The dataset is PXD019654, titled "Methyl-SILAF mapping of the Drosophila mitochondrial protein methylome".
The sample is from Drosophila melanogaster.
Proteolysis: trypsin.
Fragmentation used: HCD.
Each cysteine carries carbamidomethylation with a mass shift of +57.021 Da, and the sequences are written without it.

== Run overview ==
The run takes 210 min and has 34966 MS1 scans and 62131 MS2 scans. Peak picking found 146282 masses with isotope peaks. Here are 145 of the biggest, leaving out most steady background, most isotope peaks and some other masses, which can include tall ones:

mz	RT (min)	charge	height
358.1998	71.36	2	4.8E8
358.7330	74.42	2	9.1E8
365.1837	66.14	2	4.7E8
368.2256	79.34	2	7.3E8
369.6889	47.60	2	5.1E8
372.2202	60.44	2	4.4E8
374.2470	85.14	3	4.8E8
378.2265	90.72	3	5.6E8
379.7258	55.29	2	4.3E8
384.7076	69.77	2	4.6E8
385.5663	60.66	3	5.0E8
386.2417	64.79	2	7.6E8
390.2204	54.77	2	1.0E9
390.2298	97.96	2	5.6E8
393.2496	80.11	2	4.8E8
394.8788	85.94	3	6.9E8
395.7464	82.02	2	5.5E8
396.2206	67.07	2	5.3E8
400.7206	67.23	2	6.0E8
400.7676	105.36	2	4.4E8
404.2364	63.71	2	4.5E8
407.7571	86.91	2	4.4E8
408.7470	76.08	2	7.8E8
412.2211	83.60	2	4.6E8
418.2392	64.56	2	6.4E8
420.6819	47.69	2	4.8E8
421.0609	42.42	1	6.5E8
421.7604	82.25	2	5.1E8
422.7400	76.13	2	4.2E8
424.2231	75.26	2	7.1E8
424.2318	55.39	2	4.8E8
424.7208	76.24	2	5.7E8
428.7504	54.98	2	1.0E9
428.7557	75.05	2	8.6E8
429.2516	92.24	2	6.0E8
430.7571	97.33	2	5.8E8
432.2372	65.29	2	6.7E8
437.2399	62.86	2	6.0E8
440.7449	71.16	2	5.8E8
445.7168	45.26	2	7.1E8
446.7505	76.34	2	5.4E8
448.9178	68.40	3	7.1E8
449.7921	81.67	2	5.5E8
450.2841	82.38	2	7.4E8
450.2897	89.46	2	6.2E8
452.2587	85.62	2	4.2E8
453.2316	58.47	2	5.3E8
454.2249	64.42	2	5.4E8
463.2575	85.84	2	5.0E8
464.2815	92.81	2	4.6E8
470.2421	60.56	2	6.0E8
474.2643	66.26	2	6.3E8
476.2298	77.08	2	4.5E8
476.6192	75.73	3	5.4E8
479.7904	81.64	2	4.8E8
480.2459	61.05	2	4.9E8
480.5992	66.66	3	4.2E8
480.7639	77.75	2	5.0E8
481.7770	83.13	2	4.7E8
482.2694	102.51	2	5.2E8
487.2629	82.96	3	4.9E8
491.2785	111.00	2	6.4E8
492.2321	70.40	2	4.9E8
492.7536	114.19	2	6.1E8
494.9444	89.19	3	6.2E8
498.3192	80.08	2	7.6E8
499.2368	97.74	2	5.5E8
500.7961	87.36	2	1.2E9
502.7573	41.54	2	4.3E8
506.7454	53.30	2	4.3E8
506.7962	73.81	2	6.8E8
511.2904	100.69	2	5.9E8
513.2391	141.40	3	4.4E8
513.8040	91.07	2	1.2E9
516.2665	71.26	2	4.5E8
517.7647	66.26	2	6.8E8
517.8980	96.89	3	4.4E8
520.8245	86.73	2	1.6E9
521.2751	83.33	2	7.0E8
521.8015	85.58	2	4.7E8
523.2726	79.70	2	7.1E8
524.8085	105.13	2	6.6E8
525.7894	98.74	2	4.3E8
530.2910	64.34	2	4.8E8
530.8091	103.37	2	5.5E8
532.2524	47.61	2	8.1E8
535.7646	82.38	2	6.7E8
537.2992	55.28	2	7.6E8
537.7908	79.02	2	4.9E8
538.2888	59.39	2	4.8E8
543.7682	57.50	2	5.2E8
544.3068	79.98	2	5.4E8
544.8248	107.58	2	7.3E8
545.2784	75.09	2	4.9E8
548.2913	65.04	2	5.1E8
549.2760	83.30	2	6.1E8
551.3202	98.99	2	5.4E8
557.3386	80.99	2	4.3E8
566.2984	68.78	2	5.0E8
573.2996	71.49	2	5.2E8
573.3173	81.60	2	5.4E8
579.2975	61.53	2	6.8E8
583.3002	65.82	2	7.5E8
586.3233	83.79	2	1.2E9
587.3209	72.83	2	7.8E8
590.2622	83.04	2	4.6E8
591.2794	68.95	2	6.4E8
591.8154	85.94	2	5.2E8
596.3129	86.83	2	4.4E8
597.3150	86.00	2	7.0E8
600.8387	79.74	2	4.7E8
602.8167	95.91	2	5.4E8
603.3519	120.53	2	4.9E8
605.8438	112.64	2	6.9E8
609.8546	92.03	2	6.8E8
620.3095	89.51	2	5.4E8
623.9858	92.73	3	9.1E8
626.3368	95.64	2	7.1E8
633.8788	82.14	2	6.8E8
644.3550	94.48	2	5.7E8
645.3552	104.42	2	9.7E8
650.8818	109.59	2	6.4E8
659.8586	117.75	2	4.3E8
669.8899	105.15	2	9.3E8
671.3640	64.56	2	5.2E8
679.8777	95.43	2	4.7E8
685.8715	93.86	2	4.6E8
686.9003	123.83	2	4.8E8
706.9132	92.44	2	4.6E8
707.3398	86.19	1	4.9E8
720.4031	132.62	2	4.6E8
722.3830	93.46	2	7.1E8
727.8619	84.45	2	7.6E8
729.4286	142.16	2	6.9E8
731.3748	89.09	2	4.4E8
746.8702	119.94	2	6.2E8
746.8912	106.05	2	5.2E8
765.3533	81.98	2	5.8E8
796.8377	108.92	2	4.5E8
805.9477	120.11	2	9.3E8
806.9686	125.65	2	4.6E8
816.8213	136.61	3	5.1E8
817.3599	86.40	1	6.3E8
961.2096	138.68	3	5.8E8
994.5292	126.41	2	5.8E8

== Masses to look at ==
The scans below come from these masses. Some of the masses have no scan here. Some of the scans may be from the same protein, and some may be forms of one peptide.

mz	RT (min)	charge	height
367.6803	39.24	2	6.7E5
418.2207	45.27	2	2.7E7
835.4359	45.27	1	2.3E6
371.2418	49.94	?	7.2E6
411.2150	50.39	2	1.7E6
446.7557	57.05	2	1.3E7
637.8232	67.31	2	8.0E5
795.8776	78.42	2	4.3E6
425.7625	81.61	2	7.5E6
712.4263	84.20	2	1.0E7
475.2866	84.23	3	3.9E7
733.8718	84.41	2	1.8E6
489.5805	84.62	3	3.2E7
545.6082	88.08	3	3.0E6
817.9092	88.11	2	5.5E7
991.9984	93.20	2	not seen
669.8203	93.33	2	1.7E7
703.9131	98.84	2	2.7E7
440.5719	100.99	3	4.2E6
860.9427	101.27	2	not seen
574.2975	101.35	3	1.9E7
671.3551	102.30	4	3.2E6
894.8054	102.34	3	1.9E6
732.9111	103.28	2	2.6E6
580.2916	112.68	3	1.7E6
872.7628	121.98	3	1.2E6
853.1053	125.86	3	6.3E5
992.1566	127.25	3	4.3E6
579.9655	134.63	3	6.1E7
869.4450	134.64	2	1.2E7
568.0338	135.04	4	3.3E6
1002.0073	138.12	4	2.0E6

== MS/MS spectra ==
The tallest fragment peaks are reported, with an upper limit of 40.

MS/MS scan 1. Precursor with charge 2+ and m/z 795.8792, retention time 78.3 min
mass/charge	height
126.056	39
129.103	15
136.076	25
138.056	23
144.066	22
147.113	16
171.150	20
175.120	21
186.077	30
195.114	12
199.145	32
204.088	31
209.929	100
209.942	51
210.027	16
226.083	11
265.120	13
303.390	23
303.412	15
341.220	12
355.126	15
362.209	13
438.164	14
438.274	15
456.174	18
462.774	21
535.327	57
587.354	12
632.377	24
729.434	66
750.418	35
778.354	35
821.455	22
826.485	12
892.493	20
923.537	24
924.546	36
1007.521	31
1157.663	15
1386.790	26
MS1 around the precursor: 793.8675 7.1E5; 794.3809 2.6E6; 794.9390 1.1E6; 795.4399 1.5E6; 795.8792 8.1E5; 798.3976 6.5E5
Peak annotations: {"y1 +K": 147.11, "y5": 587.35, "y6 +Y": 750.42, "y7 +A": 821.46, "y8 +A": 892.49, "y9 +D": 1007.52, "b2 +[Gln->pyro-Glu]-QN": 226.08, "b3 +E": 355.13, "b4 +T": 456.17, "y1-H2O": 129.10, "b4-H2O": 438.16, "imm. Y": 136.08}
Candidate: [Gln->pyro-Glu]-QNETQDAAYQQALK
Certainty: secure, 99%
Source protein: SD19268p (Dmel\CG8778, A1Z934)

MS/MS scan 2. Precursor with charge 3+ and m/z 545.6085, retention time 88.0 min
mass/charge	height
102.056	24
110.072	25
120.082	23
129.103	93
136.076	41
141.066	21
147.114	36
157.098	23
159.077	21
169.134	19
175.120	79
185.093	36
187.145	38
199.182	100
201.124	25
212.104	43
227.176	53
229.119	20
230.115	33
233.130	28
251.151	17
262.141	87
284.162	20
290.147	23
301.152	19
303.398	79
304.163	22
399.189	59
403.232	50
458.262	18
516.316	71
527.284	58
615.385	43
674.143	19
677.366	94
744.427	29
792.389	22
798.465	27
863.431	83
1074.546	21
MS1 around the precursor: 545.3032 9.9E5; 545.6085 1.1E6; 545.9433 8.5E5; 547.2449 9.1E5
Peak annotations: {"y1 +R": 175.12, "y2 +E": 304.16, "y3 +V": 403.23, "y4 +L": 516.32, "y5 +V": 615.39, "y6 +E": 744.43, "y10": 1074.55, "b2 +AS": 159.08, "b3 +A": 230.12, "b4 +A": 301.15, "b2-H2O": 141.07, "b3-H2O": 212.10, "imm. E": 102.06, "imm. Y": 136.08}
Candidate: ASAAPYGDGTEVLVER
Certainty: secure, 99%
Source protein: SD19268p (Dmel\CG8778, A1Z934)

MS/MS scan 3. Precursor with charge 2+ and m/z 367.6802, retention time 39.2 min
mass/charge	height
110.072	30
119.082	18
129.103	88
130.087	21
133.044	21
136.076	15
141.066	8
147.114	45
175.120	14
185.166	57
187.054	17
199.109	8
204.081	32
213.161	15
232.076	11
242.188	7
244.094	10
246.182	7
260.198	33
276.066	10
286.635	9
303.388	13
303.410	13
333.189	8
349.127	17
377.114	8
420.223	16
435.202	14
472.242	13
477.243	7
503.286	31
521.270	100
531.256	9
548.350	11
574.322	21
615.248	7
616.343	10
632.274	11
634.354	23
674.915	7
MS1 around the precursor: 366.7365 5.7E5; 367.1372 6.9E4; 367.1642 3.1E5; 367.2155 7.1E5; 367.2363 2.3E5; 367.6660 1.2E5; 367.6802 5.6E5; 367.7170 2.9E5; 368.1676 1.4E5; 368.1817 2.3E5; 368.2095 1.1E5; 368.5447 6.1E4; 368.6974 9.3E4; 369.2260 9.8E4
Peak annotations: {"y1 +K": 147.11, "y2 +L": 260.20, "y5 +GAD": 503.29, "y6 +A": 574.32, "b2 +CA": 232.08, "y1-H2O": 129.10, "y1-NH3": 130.09, "y2-H2O": 242.19, "a1": 133.04, "a2": 204.08, "internal GAD": 244.09}
Candidate: CAGADLK
Certainty: probable, 95%
Source protein: SD19268p (Dmel\CG8778, A1Z934)

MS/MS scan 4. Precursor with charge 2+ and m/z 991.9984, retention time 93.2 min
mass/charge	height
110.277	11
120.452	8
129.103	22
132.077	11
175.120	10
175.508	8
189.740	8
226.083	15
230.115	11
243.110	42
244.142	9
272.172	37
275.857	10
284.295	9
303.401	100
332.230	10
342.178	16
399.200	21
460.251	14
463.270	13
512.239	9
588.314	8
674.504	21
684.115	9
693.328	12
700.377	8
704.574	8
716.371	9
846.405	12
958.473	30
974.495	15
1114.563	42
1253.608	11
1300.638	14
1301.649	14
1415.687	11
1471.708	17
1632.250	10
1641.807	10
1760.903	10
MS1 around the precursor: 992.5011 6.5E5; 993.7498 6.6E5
Peak annotations: {"y1 +R": 175.12, "y2 +P": 272.17, "y4 +ST": 460.25, "y5 +Q": 588.31, "y6 +Q": 716.37, "y8 +NQ": 958.47, "y10 +GV": 1114.56, "y11 +W": 1300.64, "y13 +GN": 1471.71, "y15 +GL": 1641.81, "b2 +NQ": 243.11, "b3 +V": 342.18, "b4 +G": 399.20, "b2-NH3": 226.08, "y11 13C": 1301.65}
Candidate: NQVGLGNWGVNQQQSTPR
Certainty: secure, 99%
Source protein: Fasciclin-2 (Fas2, P34082)

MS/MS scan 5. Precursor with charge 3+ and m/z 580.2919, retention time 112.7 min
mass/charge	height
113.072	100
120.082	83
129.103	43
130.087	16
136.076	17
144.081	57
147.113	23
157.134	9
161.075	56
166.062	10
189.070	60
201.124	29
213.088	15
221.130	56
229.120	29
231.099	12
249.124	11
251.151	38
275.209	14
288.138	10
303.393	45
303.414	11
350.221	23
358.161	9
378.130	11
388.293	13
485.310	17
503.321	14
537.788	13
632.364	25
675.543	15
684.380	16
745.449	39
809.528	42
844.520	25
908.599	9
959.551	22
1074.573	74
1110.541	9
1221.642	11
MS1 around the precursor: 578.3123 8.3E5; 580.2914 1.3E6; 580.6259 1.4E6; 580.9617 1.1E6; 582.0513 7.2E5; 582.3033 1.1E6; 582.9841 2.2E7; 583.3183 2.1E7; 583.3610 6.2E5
Peak annotations: {"y1 +K": 147.11, "y2 +K": 275.21, "y3 +I": 388.29, "y4 +D": 503.32, "y5 +E": 632.36, "y6 +L": 745.45, "y7 +V": 844.52, "y8 +D": 959.55, "y9 +N[Deamidated]": 1074.57, "y9 2+": 537.79, "y10 +F": 1221.64, "b2 +GM": 189.07, "b3 +V": 288.14, "y1-H2O": 129.10, "y1-NH3": 130.09, "y4-H2O": 485.31, "a2": 161.08, "internal VE-CO": 201.12, "internal ET-H2O": 213.09, "internal TF-CO": 221.13, "internal VE": 229.12, "internal ET": 231.10, "internal TF": 249.12, "internal LED": 358.16, "internal FN[Deamidated]D": 378.13, "imm. F": 120.08}
Candidate: GMVETFN[Deamidated]DVLEDIKK
Certainty: secure, 99%
Source protein: SD19268p (Dmel\CG8778, A1Z934)

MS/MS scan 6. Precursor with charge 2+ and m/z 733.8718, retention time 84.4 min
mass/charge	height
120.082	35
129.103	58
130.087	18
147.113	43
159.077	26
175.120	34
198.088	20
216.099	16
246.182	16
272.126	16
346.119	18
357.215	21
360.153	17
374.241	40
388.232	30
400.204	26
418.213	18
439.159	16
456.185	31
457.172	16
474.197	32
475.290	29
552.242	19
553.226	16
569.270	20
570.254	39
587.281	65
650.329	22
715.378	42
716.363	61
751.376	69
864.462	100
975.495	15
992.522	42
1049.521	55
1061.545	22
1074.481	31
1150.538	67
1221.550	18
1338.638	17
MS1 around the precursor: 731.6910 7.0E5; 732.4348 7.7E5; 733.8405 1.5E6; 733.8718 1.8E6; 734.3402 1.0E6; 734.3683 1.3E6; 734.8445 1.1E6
Peak annotations: {"y1 +K": 147.11, "y2 +V": 246.18, "y9": 1049.52, "y12 +GMT": 1338.64, "b4": 418.21, "b10": 1074.48, "b11 +F": 1221.55, "y1-H2O": 129.10, "y1-NH3": 130.09, "b4-H2O": 400.20, "imm. F": 120.08}
Candidate: KGMTPEEATEFVK
Certainty: probable, 90%
Source protein: SD19268p (Dmel\CG8778, A1Z934)

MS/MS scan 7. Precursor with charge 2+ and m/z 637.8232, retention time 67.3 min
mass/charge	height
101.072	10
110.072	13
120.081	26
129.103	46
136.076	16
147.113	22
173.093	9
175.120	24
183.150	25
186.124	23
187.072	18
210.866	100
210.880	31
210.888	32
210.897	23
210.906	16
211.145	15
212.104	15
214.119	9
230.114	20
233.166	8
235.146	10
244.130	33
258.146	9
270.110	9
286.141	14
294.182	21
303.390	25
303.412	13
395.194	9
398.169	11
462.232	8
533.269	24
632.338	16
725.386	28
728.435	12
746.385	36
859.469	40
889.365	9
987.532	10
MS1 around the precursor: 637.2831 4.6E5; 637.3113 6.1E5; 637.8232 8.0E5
Peak annotations: {"y1 +R": 175.12, "y4 +TAD": 462.23, "y5 +A": 533.27, "y6 +V": 632.34, "y7 +N": 746.39, "y8 +L": 859.47, "y9 +Q": 987.53, "b2 +DA": 187.07, "b3-H2O": 270.11, "b4-H2O": 398.17, "internal ATA": 244.13, "imm. Q": 101.07}
Candidate: DATQLNVATADR
Certainty: secure, 99%
Source protein: Fasciclin-2 (Fas2, P34082)

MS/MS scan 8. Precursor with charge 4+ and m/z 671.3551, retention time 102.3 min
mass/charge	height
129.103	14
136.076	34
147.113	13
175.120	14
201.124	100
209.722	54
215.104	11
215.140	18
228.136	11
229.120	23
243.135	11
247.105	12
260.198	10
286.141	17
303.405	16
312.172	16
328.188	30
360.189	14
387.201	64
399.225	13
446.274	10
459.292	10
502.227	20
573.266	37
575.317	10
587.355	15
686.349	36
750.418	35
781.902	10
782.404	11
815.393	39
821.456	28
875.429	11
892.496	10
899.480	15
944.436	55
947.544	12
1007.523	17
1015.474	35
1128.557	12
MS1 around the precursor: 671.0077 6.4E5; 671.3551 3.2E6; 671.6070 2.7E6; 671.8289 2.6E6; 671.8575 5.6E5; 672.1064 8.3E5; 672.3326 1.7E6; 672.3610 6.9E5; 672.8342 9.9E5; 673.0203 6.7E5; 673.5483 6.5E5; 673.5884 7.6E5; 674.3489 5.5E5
Against scan 1, the neutral mass is about 1091.65 Da heavier. Recurring here: scan 1's y1, y5, y6, y7, y8 and y9.
Peak annotations: {"y1 +K": 147.11, "y2 +L": 260.20, "y4 +QA": 459.29, "y5 +Q": 587.36, "y6 +Y": 750.42, "y7 +A": 821.46, "y8 +A": 892.50, "y9 +D": 1007.52, "b2 +DL": 229.12, "b3 +G": 286.14, "b4 +L": 399.23, "b9": 947.54, "y1-H2O": 129.10, "a2": 201.12, "imm. Y": 136.08}
Candidate: DLGLVNHVVKQNETQDAAYQQALK
Certainty: secure, 99%
Source protein: SD19268p (Dmel\CG8778, A1Z934)
Probable co-eluting peptide: VDLAEELADPDR, 2+, precursor 671.83. Ions: y1 175.12, b2 215.10, b3 328.19, y3 387.20, y4 502.23, y5 573.27, y6 686.35, y7 815.39, y8 944.44, y9 1015.47, y10 1128.56

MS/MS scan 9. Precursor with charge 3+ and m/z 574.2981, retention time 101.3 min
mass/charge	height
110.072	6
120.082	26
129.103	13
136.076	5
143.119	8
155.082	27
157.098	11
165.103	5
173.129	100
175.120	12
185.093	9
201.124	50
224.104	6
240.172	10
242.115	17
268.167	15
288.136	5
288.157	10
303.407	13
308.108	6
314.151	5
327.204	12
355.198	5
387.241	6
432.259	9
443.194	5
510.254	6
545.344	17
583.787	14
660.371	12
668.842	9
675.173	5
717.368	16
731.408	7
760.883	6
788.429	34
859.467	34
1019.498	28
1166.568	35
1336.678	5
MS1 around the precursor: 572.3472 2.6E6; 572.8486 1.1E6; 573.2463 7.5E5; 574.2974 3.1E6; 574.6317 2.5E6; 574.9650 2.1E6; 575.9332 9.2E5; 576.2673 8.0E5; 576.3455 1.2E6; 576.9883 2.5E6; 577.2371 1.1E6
Peak annotations: {"y1 +R": 175.12, "y3 +KE": 432.26, "y4 +L": 545.34, "y5 +D": 660.37, "y6 +A": 731.41, "y7 +G": 788.43, "y8 +A": 859.47, "y9 +C": 1019.50, "y9 2+": 510.25, "y10 +F": 1166.57, "y10 2+": 583.79, "y12 +GI": 1336.68, "y12 2+": 668.84, "y13 2+ +P": 717.37, "y14 2+ +S": 760.88, "b2 +SL": 201.12, "b3 +S": 288.16, "a2": 173.13, "internal PG": 155.08, "internal SP-CO": 157.10, "internal SP": 185.09, "internal SPG-H2O": 224.10, "internal SPG": 242.12, "internal PGI": 268.17, "internal FC": 308.11, "internal LSPG": 355.20, "imm. F": 120.08}
Candidate: SLSPGIFCAGADLKER
Certainty: secure, 99%
Source protein: SD19268p (Dmel\CG8778, A1Z934)

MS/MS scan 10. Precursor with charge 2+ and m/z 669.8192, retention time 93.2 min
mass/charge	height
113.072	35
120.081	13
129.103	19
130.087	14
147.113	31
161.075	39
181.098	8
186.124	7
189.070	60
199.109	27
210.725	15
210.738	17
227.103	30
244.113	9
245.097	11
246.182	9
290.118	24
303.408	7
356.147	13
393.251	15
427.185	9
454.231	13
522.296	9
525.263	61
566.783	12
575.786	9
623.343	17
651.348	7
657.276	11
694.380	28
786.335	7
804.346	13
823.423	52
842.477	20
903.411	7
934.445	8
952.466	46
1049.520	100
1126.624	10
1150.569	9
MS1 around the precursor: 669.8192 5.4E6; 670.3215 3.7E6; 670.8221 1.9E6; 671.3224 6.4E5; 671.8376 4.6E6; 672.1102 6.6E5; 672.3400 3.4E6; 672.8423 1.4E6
Against scan 6, this peptide measures about 128.11 Da lighter. Shared peaks include that scan's y1, y2 and y9.
Peak annotations: {"y1 +K": 147.11, "y2 +V": 246.18, "y3 +F": 393.25, "y4 +E": 522.30, "y5 +T": 623.34, "y6 +A": 694.38, "y7 +E": 823.42, "y8 +E": 952.47, "y9 +P": 1049.52, "y9 2+": 525.26, "y10 +T": 1150.57, "y10 2+": 575.79, "b2 +GM": 189.07, "b3 +T": 290.12, "y1-H2O": 129.10, "y1-NH3": 130.09, "y10-H2O 2+": 566.78, "a2": 161.08, "internal TP-H2O": 181.10, "internal TP": 199.11, "internal PE": 227.10, "internal PEE": 356.15, "internal PEEA": 427.19, "internal PEEATE": 657.28, "imm. F": 120.08}
Candidate: GMTPEEATEFVK
Certainty: secure, 99%
Source protein: SD19268p (Dmel\CG8778, A1Z934)

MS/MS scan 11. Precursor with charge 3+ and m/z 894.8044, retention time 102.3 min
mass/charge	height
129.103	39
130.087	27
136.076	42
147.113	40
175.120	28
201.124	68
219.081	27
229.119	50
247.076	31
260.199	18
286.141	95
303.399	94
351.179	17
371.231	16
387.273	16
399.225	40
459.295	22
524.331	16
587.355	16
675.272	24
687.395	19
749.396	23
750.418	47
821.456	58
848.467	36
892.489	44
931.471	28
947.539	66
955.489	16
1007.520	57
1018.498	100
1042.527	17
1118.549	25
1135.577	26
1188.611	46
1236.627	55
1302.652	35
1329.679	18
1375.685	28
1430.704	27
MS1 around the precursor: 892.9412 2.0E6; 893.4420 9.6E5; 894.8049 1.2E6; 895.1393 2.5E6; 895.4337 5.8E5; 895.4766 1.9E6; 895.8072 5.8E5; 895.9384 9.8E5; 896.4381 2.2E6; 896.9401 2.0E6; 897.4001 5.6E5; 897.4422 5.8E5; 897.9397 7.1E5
The same neutral mass as scan 8, at another charge and at about the same time. Shared peaks include scan 8's y1, y2, y4, y5, y6, y7, y8 and y9.
Peak annotations: {"y1 +K": 147.11, "y2 +L": 260.20, "y4 +QA": 459.30, "y5 +Q": 587.36, "y6 +Y": 750.42, "y7 +A": 821.46, "y8 +A": 892.49, "y9 +D": 1007.52, "y10 +Q": 1135.58, "y11 +T": 1236.63, "b2 +DL": 229.12, "b3 +G": 286.14, "b4 +L": 399.23, "b7 +VNH": 749.40, "b8 +V": 848.47, "b9 +V": 947.54, "b17 2+": 931.47, "y1-H2O": 129.10, "y1-NH3": 130.09, "y10-NH3": 1118.55, "a2": 201.12, "a4": 371.23, "internal VNH": 351.18, "imm. Y": 136.08}
Candidate: DLGLVNHVVKQNETQDAAYQQALK
Certainty: secure, 99%
Source protein: SD19268p (Dmel\CG8778, A1Z934)

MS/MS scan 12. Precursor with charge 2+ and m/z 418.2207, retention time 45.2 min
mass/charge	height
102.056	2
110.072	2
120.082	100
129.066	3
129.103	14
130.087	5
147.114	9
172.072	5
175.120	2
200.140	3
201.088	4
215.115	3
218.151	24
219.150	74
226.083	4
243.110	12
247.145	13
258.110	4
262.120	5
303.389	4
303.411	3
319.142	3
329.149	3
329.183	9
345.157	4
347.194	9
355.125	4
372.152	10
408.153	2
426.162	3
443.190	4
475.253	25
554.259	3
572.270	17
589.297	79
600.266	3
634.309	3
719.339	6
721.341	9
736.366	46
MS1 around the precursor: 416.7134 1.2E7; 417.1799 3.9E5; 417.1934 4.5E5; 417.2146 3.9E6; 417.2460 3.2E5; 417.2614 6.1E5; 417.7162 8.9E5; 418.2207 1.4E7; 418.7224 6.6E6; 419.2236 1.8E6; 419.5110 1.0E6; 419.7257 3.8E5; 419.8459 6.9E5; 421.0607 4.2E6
Peak annotations: {"y1 +K": 147.11, "y2 +A": 218.15, "y3 +E": 347.19, "y5 +GA": 475.25, "y6 +N": 589.30, "y7 +F": 736.37, "b2 +VF": 247.15, "y1-H2O": 129.10, "y1-NH3": 130.09, "y2-H2O": 200.14, "y3-H2O": 329.18, "y6-NH3": 572.27, "y7-NH3": 719.34, "a2": 219.15, "internal GA": 129.07, "internal NG": 172.07, "internal AE": 201.09, "internal NGA": 243.11, "internal GAE": 258.11, "internal FN": 262.12, "internal FNG": 319.14, "internal GAEA": 329.15, "internal NGAE": 372.15, "imm. E": 102.06, "imm. F": 120.08}
Candidate: VFNGAEAK
Certainty: secure, 99%
Source protein: SD19268p (Dmel\CG8778, A1Z934)

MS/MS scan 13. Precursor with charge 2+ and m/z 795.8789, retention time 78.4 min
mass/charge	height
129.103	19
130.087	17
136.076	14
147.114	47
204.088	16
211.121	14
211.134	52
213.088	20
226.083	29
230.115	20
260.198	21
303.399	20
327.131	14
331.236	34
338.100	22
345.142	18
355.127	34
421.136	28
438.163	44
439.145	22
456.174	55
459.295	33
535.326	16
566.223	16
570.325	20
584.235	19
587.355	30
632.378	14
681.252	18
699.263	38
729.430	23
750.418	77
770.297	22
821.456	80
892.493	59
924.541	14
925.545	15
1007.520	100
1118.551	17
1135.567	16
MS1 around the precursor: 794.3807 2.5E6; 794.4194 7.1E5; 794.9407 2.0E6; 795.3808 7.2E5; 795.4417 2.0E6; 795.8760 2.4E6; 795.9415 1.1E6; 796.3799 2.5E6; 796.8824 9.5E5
The same precursor as scan 1 and at about the same time. The peaks in common include that scan's b3, b4, y1, y5, y6, y7, y8 and y9.
Peak annotations: {"y1 +K": 147.11, "y2 +L": 260.20, "y3 +A": 331.24, "y4 +Q": 459.30, "y5 +Q": 587.36, "y6 +Y": 750.42, "y7 +A": 821.46, "y8 +A": 892.49, "y9 +D": 1007.52, "b2 +[Gln->pyro-Glu]-QN": 226.08, "b3 +E": 355.13, "b4 +T": 456.17, "b5 +Q": 584.24, "b6 +D": 699.26, "b7 +A": 770.30, "y1-H2O": 129.10, "y1-NH3": 130.09, "y5-NH3": 570.33, "y10-NH3": 1118.55, "b3-NH3": 338.10, "b4-H2O": 438.16, "b4-NH3": 439.15, "b5-H2O": 566.22, "b6-H2O": 681.25, "a3": 327.13, "internal TQ": 230.12, "internal NET": 345.14, "imm. Y": 136.08}
Candidate: [Gln->pyro-Glu]-QNETQDAAYQQALK
Certainty: secure, 99%
Source protein: SD19268p (Dmel\CG8778, A1Z934)

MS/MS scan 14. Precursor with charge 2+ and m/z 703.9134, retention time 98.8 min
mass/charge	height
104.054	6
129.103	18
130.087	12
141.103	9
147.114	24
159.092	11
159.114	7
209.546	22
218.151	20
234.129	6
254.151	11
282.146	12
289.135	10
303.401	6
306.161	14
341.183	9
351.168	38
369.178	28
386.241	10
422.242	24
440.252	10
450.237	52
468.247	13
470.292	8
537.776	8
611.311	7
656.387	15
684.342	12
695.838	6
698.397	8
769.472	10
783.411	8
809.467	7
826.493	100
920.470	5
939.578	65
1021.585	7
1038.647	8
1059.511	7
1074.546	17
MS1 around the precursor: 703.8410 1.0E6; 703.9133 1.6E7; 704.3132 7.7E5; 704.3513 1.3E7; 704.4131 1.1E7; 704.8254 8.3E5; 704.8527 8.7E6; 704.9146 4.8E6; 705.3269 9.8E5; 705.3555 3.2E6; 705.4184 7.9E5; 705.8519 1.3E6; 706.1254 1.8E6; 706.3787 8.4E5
Peak annotations: {"y1 +K": 147.11, "y2 +A": 218.15, "y4 +PA": 386.24, "y6 +NR": 656.39, "y7 +L": 769.47, "y8 +G": 826.49, "y9 +I": 939.58, "y9 2+": 470.29, "y10 +V": 1038.65, "b3 +[Gln->pyro-Glu]-QGI": 282.15, "b4 +S": 369.18, "b5 +V": 468.25, "b10": 1021.59, "y1-H2O": 129.10, "y1-NH3": 130.09, "y8-NH3": 809.47, "b4-H2O": 351.17, "b5-H2O": 450.24, "a3": 254.15, "a4": 341.18, "a5": 440.25}
Candidate: [Gln->pyro-Glu]-QGISVIGLNRPAAK
Certainty: secure, 99%
Source protein: SD19268p (Dmel\CG8778, A1Z934)

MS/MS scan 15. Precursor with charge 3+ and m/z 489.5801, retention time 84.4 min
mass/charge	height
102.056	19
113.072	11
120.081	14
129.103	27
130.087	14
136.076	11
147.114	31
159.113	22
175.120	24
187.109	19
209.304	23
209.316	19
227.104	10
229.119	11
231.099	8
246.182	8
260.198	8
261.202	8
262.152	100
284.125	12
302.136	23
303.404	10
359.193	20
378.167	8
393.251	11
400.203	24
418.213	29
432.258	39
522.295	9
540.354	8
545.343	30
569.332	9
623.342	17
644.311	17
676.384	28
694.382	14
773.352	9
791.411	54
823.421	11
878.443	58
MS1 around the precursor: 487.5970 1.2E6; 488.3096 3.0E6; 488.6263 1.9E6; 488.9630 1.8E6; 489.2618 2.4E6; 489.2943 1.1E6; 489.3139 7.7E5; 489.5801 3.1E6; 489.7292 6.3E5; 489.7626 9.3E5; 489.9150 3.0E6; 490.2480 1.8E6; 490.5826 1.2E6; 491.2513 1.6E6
The same neutral mass as scan 6, at another charge and at about the same time. The peaks in common include scan 6's b4, y1 and y2.
Peak annotations: {"y1 +K": 147.11, "y2 +V": 246.18, "y3 +F": 393.25, "y4 +E": 522.30, "y5 +T": 623.34, "y6 +A": 694.38, "y7 +E": 823.42, "b4": 418.21, "b6 +PE": 644.31, "b7 +E": 773.35, "y1-H2O": 129.10, "y1-NH3": 130.09, "b4-H2O": 400.20, "internal EAT-H2O": 284.13, "internal EAT": 302.14, "internal TEF": 378.17, "imm. E": 102.06, "imm. F": 120.08}
Candidate: KGMTPEEATEFVK
Certainty: secure, 99%
Source protein: SD19268p (Dmel\CG8778, A1Z934)

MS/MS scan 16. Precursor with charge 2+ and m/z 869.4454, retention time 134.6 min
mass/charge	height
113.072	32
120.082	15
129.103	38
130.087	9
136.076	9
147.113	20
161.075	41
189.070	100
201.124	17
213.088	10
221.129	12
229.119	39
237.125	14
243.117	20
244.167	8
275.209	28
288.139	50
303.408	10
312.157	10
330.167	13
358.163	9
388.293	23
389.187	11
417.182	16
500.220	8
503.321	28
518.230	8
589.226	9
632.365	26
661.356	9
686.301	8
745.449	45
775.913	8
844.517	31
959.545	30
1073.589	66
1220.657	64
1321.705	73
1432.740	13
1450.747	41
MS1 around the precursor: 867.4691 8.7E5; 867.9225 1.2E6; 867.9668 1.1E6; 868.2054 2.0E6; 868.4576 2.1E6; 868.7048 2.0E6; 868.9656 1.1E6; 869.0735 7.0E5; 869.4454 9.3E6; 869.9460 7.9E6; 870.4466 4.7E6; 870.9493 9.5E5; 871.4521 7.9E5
Relative to scan 5, the neutral mass is about 0.98 Da lighter. The peaks in common include that scan's y1, y2, y3, y4, y5, y6, y7 and y8. Moved by the same mass: scan 5's y9 to 1073.59, y10 to 1220.66.
Peak annotations: {"y1 +K": 147.11, "y2 +K": 275.21, "y3 +I": 388.29, "y4 +D": 503.32, "y5 +E": 632.37, "y6 +L": 745.45, "y7 +V": 844.52, "y8 +D": 959.55, "y9 +N": 1073.59, "y10 +F": 1220.66, "y11 +T": 1321.71, "y11 2+": 661.36, "y12 +E": 1450.75, "b2 +GM": 189.07, "b3 +V": 288.14, "b4 +E": 417.18, "b5 +T": 518.23, "y1-H2O": 129.10, "y1-NH3": 130.09, "y12-H2O": 1432.74, "b5-H2O": 500.22, "a2": 161.08, "a4": 389.19, "internal VE-CO": 201.12, "internal VE": 229.12, "internal VET-H2O": 312.16, "internal VET": 330.17, "internal LED": 358.16, "imm. F": 120.08}
Candidate: GMVETFNDVLEDIKK
Certainty: secure, 99%
Source protein: SD19268p (Dmel\CG8778, A1Z934)

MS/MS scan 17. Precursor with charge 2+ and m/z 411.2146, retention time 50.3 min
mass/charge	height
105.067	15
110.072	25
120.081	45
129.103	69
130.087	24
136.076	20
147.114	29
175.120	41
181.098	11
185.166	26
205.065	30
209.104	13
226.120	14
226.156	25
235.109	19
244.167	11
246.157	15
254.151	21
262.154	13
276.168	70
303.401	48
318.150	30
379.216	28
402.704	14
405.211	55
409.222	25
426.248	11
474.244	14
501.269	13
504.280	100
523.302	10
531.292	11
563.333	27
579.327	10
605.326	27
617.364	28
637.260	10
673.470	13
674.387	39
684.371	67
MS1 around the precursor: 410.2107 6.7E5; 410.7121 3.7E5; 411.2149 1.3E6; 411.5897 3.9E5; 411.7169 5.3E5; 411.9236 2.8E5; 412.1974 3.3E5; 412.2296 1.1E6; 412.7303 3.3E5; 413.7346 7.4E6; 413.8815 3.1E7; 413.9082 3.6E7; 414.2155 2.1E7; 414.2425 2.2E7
Peak annotations: {"y1 +R": 175.12, "y2 +T": 276.17, "y3 +E": 405.21, "y4 +V": 504.28, "y5 +L": 617.36, "y6 +G": 674.39, "b2 +M[Oxidation]G": 205.07, "b3 +L": 318.15, "b3-CH4SO": 254.15, "precursor-CH4SO 2+": 379.22, "precursor-NH3 2+": 402.70}
Candidate: M[Oxidation]GLVETR
Certainty: secure, 99%
Source protein: SD19268p (Dmel\CG8778, A1Z934)

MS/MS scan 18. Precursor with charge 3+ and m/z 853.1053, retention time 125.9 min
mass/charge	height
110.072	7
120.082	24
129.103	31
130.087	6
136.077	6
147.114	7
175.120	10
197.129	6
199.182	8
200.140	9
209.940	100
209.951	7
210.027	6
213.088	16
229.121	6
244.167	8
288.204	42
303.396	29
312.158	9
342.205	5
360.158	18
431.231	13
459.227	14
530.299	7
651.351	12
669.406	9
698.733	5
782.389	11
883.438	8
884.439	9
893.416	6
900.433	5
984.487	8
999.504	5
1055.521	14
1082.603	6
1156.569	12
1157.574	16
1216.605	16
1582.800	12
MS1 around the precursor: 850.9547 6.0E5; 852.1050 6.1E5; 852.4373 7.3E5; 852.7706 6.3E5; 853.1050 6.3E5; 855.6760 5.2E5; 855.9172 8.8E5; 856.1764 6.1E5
Peak annotations: {"y1 +R": 175.12, "y2 +I": 288.20, "y5 +TFD": 651.35, "y6 +M": 782.39, "y7 +T": 883.44, "y8 +T": 984.49, "y9 +A": 1055.52, "y10 +T": 1156.57, "y14": 1582.80, "y18 2+": 999.50, "b2 +VP": 197.13, "b3 +D": 312.16, "b4 +F": 459.23, "b11": 1157.57, "a4": 431.23, "internal PDF": 360.16, "imm. F": 120.08, "y7 13C": 884.44}
Candidate: VPDFVSEAKPSQ[Deamidated]LTATTMTFDIR via the M+2 peak
Certainty: favoured, 80%
Could also be: VPDFVSEAKPSQLTATTMTFDIR via the M+3 peak (outside chance, 10%)
Source protein: Fasciclin-2 (Fas2, P34082)

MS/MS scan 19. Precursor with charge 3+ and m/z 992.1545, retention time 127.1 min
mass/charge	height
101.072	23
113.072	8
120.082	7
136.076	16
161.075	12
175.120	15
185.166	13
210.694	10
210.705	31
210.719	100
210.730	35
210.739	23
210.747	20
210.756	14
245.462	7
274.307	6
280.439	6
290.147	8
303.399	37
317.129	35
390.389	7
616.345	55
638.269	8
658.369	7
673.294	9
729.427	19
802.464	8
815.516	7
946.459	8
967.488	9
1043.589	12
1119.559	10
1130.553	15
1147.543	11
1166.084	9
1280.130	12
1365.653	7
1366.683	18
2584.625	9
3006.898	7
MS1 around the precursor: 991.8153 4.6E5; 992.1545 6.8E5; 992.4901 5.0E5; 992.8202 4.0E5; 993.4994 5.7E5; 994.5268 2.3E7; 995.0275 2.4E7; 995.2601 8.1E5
Peak annotations: {"y1 +R": 175.12, "y2 +D": 290.15, "y5 +PTK": 616.35, "y6 +I": 729.43, "y9 +SQV": 1043.59, "y11 +CY": 1366.68, "b3 +GMQ": 317.13, "b13": 1365.65, "a2": 161.08, "imm. Q": 101.07, "imm. Y": 136.08}
Candidate: GMQVDLATGYSIEEICYSQVIPTKDR via the M+1 peak
Certainty: probable, 90%
Source protein: SD19268p (Dmel\CG8778, A1Z934)

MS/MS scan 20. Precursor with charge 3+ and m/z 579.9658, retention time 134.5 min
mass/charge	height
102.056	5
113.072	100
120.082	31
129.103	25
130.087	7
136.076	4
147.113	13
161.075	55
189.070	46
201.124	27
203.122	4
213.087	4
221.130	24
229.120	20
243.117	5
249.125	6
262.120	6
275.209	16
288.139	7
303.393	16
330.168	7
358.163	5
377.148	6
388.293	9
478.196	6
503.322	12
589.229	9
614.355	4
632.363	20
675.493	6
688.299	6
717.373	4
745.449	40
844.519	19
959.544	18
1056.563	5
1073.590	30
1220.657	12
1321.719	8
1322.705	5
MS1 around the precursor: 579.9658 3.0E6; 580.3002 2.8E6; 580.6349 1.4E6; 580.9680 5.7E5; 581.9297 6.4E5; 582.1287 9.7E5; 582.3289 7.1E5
Same neutral mass as scan 16, in a different charge state and at about the same time. The peaks in common include scan 16's y3, y4, y5, y6, y7, y8, y9 and y10.
Peak annotations: {"y1 +K": 147.11, "y2 +K": 275.21, "y3 +I": 388.29, "y4 +D": 503.32, "y5 +E": 632.36, "y6 +L": 745.45, "y7 +V": 844.52, "y8 +D": 959.54, "y9 +N": 1073.59, "y10 +F": 1220.66, "b2 +GM": 189.07, "b3 +V": 288.14, "y1-H2O": 129.10, "y1-NH3": 130.09, "y5-H2O": 614.36, "y9-NH3": 1056.56, "a2": 161.08, "internal VE-CO": 201.12, "internal TF-CO": 221.13, "internal VE": 229.12, "internal TF": 249.13, "internal FN": 262.12, "internal VET": 330.17, "internal LED": 358.16, "internal FND": 377.15, "internal TFND": 478.20, "imm. E": 102.06, "imm. F": 120.08}
Candidate: GMVETFNDVLEDIKK
Certainty: secure, 99%
Source protein: SD19268p (Dmel\CG8778, A1Z934)

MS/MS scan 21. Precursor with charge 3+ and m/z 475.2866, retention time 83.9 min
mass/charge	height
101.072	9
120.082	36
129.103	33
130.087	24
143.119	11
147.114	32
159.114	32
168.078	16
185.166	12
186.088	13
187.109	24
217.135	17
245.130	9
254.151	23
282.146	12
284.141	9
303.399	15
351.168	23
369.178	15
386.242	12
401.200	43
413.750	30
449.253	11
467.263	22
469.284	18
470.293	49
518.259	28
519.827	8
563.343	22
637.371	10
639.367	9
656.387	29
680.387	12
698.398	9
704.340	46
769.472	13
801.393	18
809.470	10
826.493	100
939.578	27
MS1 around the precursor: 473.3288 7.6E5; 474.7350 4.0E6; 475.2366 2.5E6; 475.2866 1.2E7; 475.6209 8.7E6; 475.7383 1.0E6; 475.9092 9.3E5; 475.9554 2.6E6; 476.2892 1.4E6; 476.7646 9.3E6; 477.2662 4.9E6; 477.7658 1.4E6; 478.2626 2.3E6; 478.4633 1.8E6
Compared with scan 14, this peptide measures about 17.03 Da heavier. Recurring here: that scan's y1, y4, y6, y7, y8, y9 and y9 2+.
Peak annotations: {"y1 +K": 147.11, "y4 +PAA": 386.24, "y6 +NR": 656.39, "y7 +L": 769.47, "y8 +G": 826.49, "y8 2+": 413.75, "y9 +I": 939.58, "y9 2+": 470.29, "y10 2+ +V": 519.83, "y11 2+ +S": 563.34, "b2 +QG": 186.09, "b13 2+": 639.37, "y1-H2O": 129.10, "y1-NH3": 130.09, "y8-NH3": 809.47, "b2-H2O": 168.08, "b3-NH3": 282.15, "b4-NH3": 369.18, "b5-H2O": 467.26, "b7-H2O": 637.37, "a1": 101.07, "precursor-H2O 3+": 469.28, "internal SV-CO": 159.11, "internal SV": 187.11}
Candidate: QGISVIGLNRPAAK
Certainty: secure, 99%
Source protein: SD19268p (Dmel\CG8778, A1Z934)

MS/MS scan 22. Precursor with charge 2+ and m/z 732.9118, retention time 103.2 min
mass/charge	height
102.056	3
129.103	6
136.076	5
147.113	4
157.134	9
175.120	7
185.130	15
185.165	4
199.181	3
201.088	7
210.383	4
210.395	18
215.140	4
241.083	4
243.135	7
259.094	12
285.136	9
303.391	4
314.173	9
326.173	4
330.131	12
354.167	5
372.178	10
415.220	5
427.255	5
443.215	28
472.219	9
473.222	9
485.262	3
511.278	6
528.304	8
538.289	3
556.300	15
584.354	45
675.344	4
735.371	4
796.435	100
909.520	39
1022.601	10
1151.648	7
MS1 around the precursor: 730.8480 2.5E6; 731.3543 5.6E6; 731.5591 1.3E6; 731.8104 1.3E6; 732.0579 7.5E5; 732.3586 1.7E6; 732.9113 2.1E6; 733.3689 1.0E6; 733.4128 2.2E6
Peak annotations: {"y1 +R": 175.12, "y6": 584.35, "y8 +PN[Deamidated]": 796.44, "y9 +L": 909.52, "y10 +I": 1022.60, "y11 +E": 1151.65, "b2 +LA": 185.13, "b3 +E": 314.17, "b4 +E": 443.22, "b5 +I": 556.30, "b5-H2O": 538.29, "a2": 157.13, "a4": 415.22, "a5": 528.30, "internal AE": 201.09, "internal EI-CO": 215.14, "internal EE-H2O": 241.08, "internal EI": 243.14, "internal EE": 259.09, "internal LPN[Deamidated]": 326.17, "internal AEE": 330.13, "internal EEI-H2O": 354.17, "internal EEI": 372.18, "internal EEIL": 485.26, "imm. E": 102.06}
Candidate: LAEEILPN[Deamidated]GPVGVR
Certainty: secure, 99%
Source protein: SD19268p (Dmel\CG8778, A1Z934)

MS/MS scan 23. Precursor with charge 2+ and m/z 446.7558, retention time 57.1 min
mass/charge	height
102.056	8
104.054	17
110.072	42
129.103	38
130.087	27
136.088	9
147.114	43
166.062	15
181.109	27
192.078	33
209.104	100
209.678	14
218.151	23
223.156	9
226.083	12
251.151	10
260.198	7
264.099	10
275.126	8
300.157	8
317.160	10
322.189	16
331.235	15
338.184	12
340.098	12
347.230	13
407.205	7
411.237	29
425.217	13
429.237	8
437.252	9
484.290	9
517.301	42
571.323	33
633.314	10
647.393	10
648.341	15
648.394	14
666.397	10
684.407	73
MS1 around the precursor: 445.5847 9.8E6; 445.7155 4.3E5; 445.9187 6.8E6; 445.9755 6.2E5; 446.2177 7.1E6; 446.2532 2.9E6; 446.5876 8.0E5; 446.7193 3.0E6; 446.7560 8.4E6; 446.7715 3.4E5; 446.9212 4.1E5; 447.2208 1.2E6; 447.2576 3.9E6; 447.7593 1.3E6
Peak annotations: no assignments
Candidate: no peptide assigned

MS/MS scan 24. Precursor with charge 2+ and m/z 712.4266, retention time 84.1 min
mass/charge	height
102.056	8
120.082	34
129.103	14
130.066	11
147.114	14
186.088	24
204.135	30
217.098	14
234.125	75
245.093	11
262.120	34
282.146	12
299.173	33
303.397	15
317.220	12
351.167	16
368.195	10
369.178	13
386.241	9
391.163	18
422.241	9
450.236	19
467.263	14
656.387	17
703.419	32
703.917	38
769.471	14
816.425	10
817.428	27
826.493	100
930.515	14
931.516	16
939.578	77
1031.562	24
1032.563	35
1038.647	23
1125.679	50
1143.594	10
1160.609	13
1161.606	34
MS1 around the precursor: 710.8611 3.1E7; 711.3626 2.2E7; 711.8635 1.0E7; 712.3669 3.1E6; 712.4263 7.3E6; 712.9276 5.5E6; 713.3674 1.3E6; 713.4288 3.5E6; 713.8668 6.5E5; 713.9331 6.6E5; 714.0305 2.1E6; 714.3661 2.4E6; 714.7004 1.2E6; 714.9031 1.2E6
Same neutral mass as scan 21, at another charge and at about the same time. The peaks in common include that scan's b2, y1, y4, y6, y7, y8 and y9.
Peak annotations: {"y1 +K": 147.11, "y4 +PAA": 386.24, "y6 +NR": 656.39, "y7 +L": 769.47, "y8 +G": 826.49, "y9 +I": 939.58, "y10 +V": 1038.65, "y11 +S": 1125.68, "b2 +QG": 186.09, "b3 +I": 299.17, "y1-H2O": 129.10, "b3-NH3": 282.15, "b4-H2O": 368.20, "b4-NH3": 369.18, "b5-H2O": 467.26, "precursor-H2O 2+": 703.42, "precursor-NH3 2+": 703.92}
Candidate: QGISVIGLNRPAAK
Certainty: secure, 99%
Source protein: SD19268p (Dmel\CG8778, A1Z934)

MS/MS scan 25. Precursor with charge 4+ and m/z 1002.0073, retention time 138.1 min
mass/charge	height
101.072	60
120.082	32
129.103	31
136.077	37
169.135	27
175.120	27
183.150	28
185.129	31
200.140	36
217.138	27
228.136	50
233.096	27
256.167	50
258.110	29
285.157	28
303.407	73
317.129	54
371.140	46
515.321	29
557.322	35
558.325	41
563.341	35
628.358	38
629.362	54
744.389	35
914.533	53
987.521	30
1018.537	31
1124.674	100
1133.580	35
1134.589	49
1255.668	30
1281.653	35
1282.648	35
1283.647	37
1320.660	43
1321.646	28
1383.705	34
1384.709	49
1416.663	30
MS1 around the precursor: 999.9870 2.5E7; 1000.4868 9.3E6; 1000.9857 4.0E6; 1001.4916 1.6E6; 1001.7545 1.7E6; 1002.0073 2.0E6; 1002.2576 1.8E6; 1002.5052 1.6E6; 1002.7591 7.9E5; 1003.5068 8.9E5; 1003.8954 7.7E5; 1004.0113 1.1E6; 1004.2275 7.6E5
Peak annotations: no assignments
Candidate: no reliable match

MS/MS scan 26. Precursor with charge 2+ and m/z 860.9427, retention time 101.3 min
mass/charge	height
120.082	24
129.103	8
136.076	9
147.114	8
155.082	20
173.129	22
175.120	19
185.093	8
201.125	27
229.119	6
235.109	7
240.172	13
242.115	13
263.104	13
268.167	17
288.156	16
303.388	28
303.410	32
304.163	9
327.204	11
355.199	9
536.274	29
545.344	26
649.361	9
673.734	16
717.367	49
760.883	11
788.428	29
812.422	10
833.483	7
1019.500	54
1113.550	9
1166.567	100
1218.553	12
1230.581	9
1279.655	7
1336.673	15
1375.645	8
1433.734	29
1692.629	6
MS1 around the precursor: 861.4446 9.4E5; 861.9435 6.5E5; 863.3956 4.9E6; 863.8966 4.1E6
Same neutral mass as scan 9, in a different charge state and at about the same time. The peaks in common include scan 9's y1, y4, y7, y9, y10, y12, y13 2+ and y14 2+.
Peak annotations: {"y1 +R": 175.12, "y2 +E": 304.16, "y4 +LK": 545.34, "y7 +GAD": 788.43, "y9 +CA": 1019.50, "y10 +F": 1166.57, "y11 +I": 1279.66, "y12 +G": 1336.67, "y13 +P": 1433.73, "y13 2+": 717.37, "y14 2+ +S": 760.88, "b2 +SL": 201.13, "b3 +S": 288.16, "a2": 173.13, "internal PG": 155.08, "internal SP": 185.09, "internal DL": 229.12, "internal SPG": 242.12, "internal PGI": 268.17, "internal LSPG": 355.20, "imm. F": 120.08}
Candidate: SLSPGIFCAGADLKER
Certainty: secure, 99%
Source protein: SD19268p (Dmel\CG8778, A1Z934)

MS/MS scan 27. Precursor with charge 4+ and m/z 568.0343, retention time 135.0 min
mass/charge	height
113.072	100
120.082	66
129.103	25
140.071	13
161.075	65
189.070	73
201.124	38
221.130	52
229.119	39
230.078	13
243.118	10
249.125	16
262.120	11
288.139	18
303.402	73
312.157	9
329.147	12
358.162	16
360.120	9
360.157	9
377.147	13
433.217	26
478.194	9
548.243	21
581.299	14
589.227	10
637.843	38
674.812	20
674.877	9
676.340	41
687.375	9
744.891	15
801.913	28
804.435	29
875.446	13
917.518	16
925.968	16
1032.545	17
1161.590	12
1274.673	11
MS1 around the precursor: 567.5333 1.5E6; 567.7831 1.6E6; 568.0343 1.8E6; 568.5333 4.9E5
Peak annotations: {"y4": 433.22, "y5 +D": 548.24, "y6 +K": 676.34, "y7 +K": 804.44, "y8 +I": 917.52, "y9 +D": 1032.55, "y10 +E": 1161.59, "y10 2+": 581.30, "y11 +L": 1274.67, "y11 2+": 637.84, "y12 2+ +V": 687.38, "y13 2+ +D": 744.89, "y14 2+ +N": 801.91, "y15 2+ +F": 875.45, "y16 2+ +T": 925.97, "b2 +GM": 189.07, "b3 +V": 288.14, "a2": 161.08, "internal VE-CO": 201.12, "internal TF-CO": 221.13, "internal VE": 229.12, "internal ND": 230.08, "internal TF": 249.13, "internal FN": 262.12, "internal NDV": 329.15, "internal LED": 358.16, "internal MVE": 360.16, "internal FND": 377.15, "internal TFND": 478.19, "imm. F": 120.08}
Candidate: GMVETFNDVLEDIKKDNGSR via the M+2 peak
Certainty: secure, 99%
Source protein: SD19268p (Dmel\CG8778, A1Z934)

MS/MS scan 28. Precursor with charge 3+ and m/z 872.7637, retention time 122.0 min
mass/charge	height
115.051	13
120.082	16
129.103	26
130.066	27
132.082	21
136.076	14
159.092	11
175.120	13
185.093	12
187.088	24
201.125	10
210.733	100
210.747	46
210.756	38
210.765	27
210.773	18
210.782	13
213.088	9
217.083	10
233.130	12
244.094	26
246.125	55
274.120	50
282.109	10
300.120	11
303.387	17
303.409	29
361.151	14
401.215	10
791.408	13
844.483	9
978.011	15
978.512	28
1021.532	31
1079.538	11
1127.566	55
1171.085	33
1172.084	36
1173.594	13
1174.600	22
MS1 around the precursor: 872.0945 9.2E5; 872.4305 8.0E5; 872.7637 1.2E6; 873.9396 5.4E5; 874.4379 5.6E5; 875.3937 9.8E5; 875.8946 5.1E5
Peak annotations: {"y1 +R": 175.12, "y13 2+": 791.41, "y16 2+ +PYI": 978.01, "y17 2+ +S": 1021.53, "y19 2+ +PD": 1127.57, "y20 2+ +S": 1171.09, "b2 +SW": 274.12, "b3 +S": 361.15, "a2": 246.13, "internal SPD-H2O": 282.11, "internal SPD": 300.12, "imm. F": 120.08, "imm. Y": 136.08, "imm. W": 159.09, "y16 2+ 13C": 978.51}
Candidate: SWSPDSPYIVEGLRPQTEYSFR via the M+2 peak
Certainty: probable, 90%
Source protein: Fasciclin-2 (Fas2, P34082)

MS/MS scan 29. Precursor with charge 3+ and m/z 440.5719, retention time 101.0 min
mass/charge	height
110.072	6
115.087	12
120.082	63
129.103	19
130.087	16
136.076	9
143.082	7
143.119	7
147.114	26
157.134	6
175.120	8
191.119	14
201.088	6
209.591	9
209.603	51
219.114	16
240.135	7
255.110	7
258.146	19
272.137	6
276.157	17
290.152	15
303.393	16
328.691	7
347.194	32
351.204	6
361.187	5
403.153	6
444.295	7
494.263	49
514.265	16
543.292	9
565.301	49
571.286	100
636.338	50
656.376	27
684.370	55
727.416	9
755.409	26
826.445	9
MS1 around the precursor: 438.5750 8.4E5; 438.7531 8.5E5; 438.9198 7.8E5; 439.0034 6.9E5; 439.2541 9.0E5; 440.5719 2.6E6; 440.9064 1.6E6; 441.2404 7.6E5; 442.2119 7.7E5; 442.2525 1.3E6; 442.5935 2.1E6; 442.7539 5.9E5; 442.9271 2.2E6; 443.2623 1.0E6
Peak annotations: {"y1 +K": 147.11, "y2 +E": 276.16, "y3 +A": 347.19, "y4 +F": 494.26, "y5 +A": 565.30, "y6 +A": 636.34, "b2 +DR": 272.14, "b4 +LE": 514.27, "b5 +G": 571.29, "b6 +L": 684.37, "b7 +A": 755.41, "b8 +A": 826.45, "y1-H2O": 129.10, "y1-NH3": 130.09, "y2-H2O": 258.15, "b2-NH3": 255.11, "a5": 543.29, "a6": 656.38, "a7": 727.42, "internal AA-CO": 115.09, "internal AA": 143.08, "internal AF-CO": 191.12, "internal AE": 201.09, "internal AF": 219.11, "internal AAF": 290.15, "internal AAFA": 361.19, "imm. F": 120.08}
Candidate: DRLEGLAAFAEK
Certainty: secure, 99%
Source protein: SD19268p (Dmel\CG8778, A1Z934)

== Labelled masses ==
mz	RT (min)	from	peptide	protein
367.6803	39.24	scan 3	CAGADLK	SD19268p (A1Z934)
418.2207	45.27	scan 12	VFNGAEAK	SD19268p (A1Z934)
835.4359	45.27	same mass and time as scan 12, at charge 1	VFNGAEAK	SD19268p (A1Z934)
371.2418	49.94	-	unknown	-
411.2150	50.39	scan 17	M[Oxidation]GLVETR	SD19268p (A1Z934)
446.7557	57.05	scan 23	unknown	-
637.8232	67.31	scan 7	DATQLNVATADR	Fas2
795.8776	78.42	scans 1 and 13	[Gln->pyro-Glu]-QNETQDAAYQQALK	SD19268p (A1Z934)
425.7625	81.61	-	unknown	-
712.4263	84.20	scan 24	QGISVIGLNRPAAK	SD19268p (A1Z934)
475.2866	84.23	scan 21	QGISVIGLNRPAAK	SD19268p (A1Z934)
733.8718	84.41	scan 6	KGMTPEEATEFVK	SD19268p (A1Z934)
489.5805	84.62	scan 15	KGMTPEEATEFVK	SD19268p (A1Z934)
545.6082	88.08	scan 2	ASAAPYGDGTEVLVER	SD19268p (A1Z934)
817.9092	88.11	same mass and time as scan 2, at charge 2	ASAAPYGDGTEVLVER	SD19268p (A1Z934)
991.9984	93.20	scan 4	NQVGLGNWGVNQQQSTPR	Fas2
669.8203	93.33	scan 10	GMTPEEATEFVK	SD19268p (A1Z934)
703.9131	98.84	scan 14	[Gln->pyro-Glu]-QGISVIGLNRPAAK	SD19268p (A1Z934)
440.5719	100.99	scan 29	DRLEGLAAFAEK	SD19268p (A1Z934)
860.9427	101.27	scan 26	SLSPGIFCAGADLKER	SD19268p (A1Z934)
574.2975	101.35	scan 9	SLSPGIFCAGADLKER	SD19268p (A1Z934)
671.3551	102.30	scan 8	DLGLVNHVVKQNETQDAAYQQALK	SD19268p (A1Z934)
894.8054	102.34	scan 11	DLGLVNHVVKQNETQDAAYQQALK	SD19268p (A1Z934)
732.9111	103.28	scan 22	LAEEILPN[Deamidated]GPVGVR	SD19268p (A1Z934)
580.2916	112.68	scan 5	GMVETFN[Deamidated]DVLEDIKK	SD19268p (A1Z934)
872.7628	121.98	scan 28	SWSPDSPYIVEGLRPQTEYSFR via the M+2 peak	Fas2
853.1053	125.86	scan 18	VPDFVSEAKPSQ[Deamidated]LTATTMTFDIR via the M+2 peak (uncertain)	Fas2
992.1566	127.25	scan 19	GMQVDLATGYSIEEICYSQVIPTKDR via the M+1 peak	SD19268p (A1Z934)
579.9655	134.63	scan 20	GMVETFNDVLEDIKK	SD19268p (A1Z934)
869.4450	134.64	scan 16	GMVETFNDVLEDIKK	SD19268p (A1Z934)
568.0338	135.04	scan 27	GMVETFNDVLEDIKKDNGSR via the M+2 peak	SD19268p (A1Z934)
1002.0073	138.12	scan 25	unknown	-

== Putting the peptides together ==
- Scans 1, 2, 3, 5, 6, 8, 9, 10, 11, 12, 13, 14, 15, 16, 17, 19, 20, 21, 22, 24, 26, 27 and 29: 15 peptides of SD19268p (Dmel\CG8778, A1Z934). These scans cover residues 26-41, 47-60, 66-85, 91-119, 165-171, 202-247 and 256-291 of its 299 residues.
- Scans 4, 7, 18 and 28: 4 peptides of Fasciclin-2 (Fas2, P34082). These scans cover residues 266-277, 524-546, 578-599 and 604-621 of its 873 residues.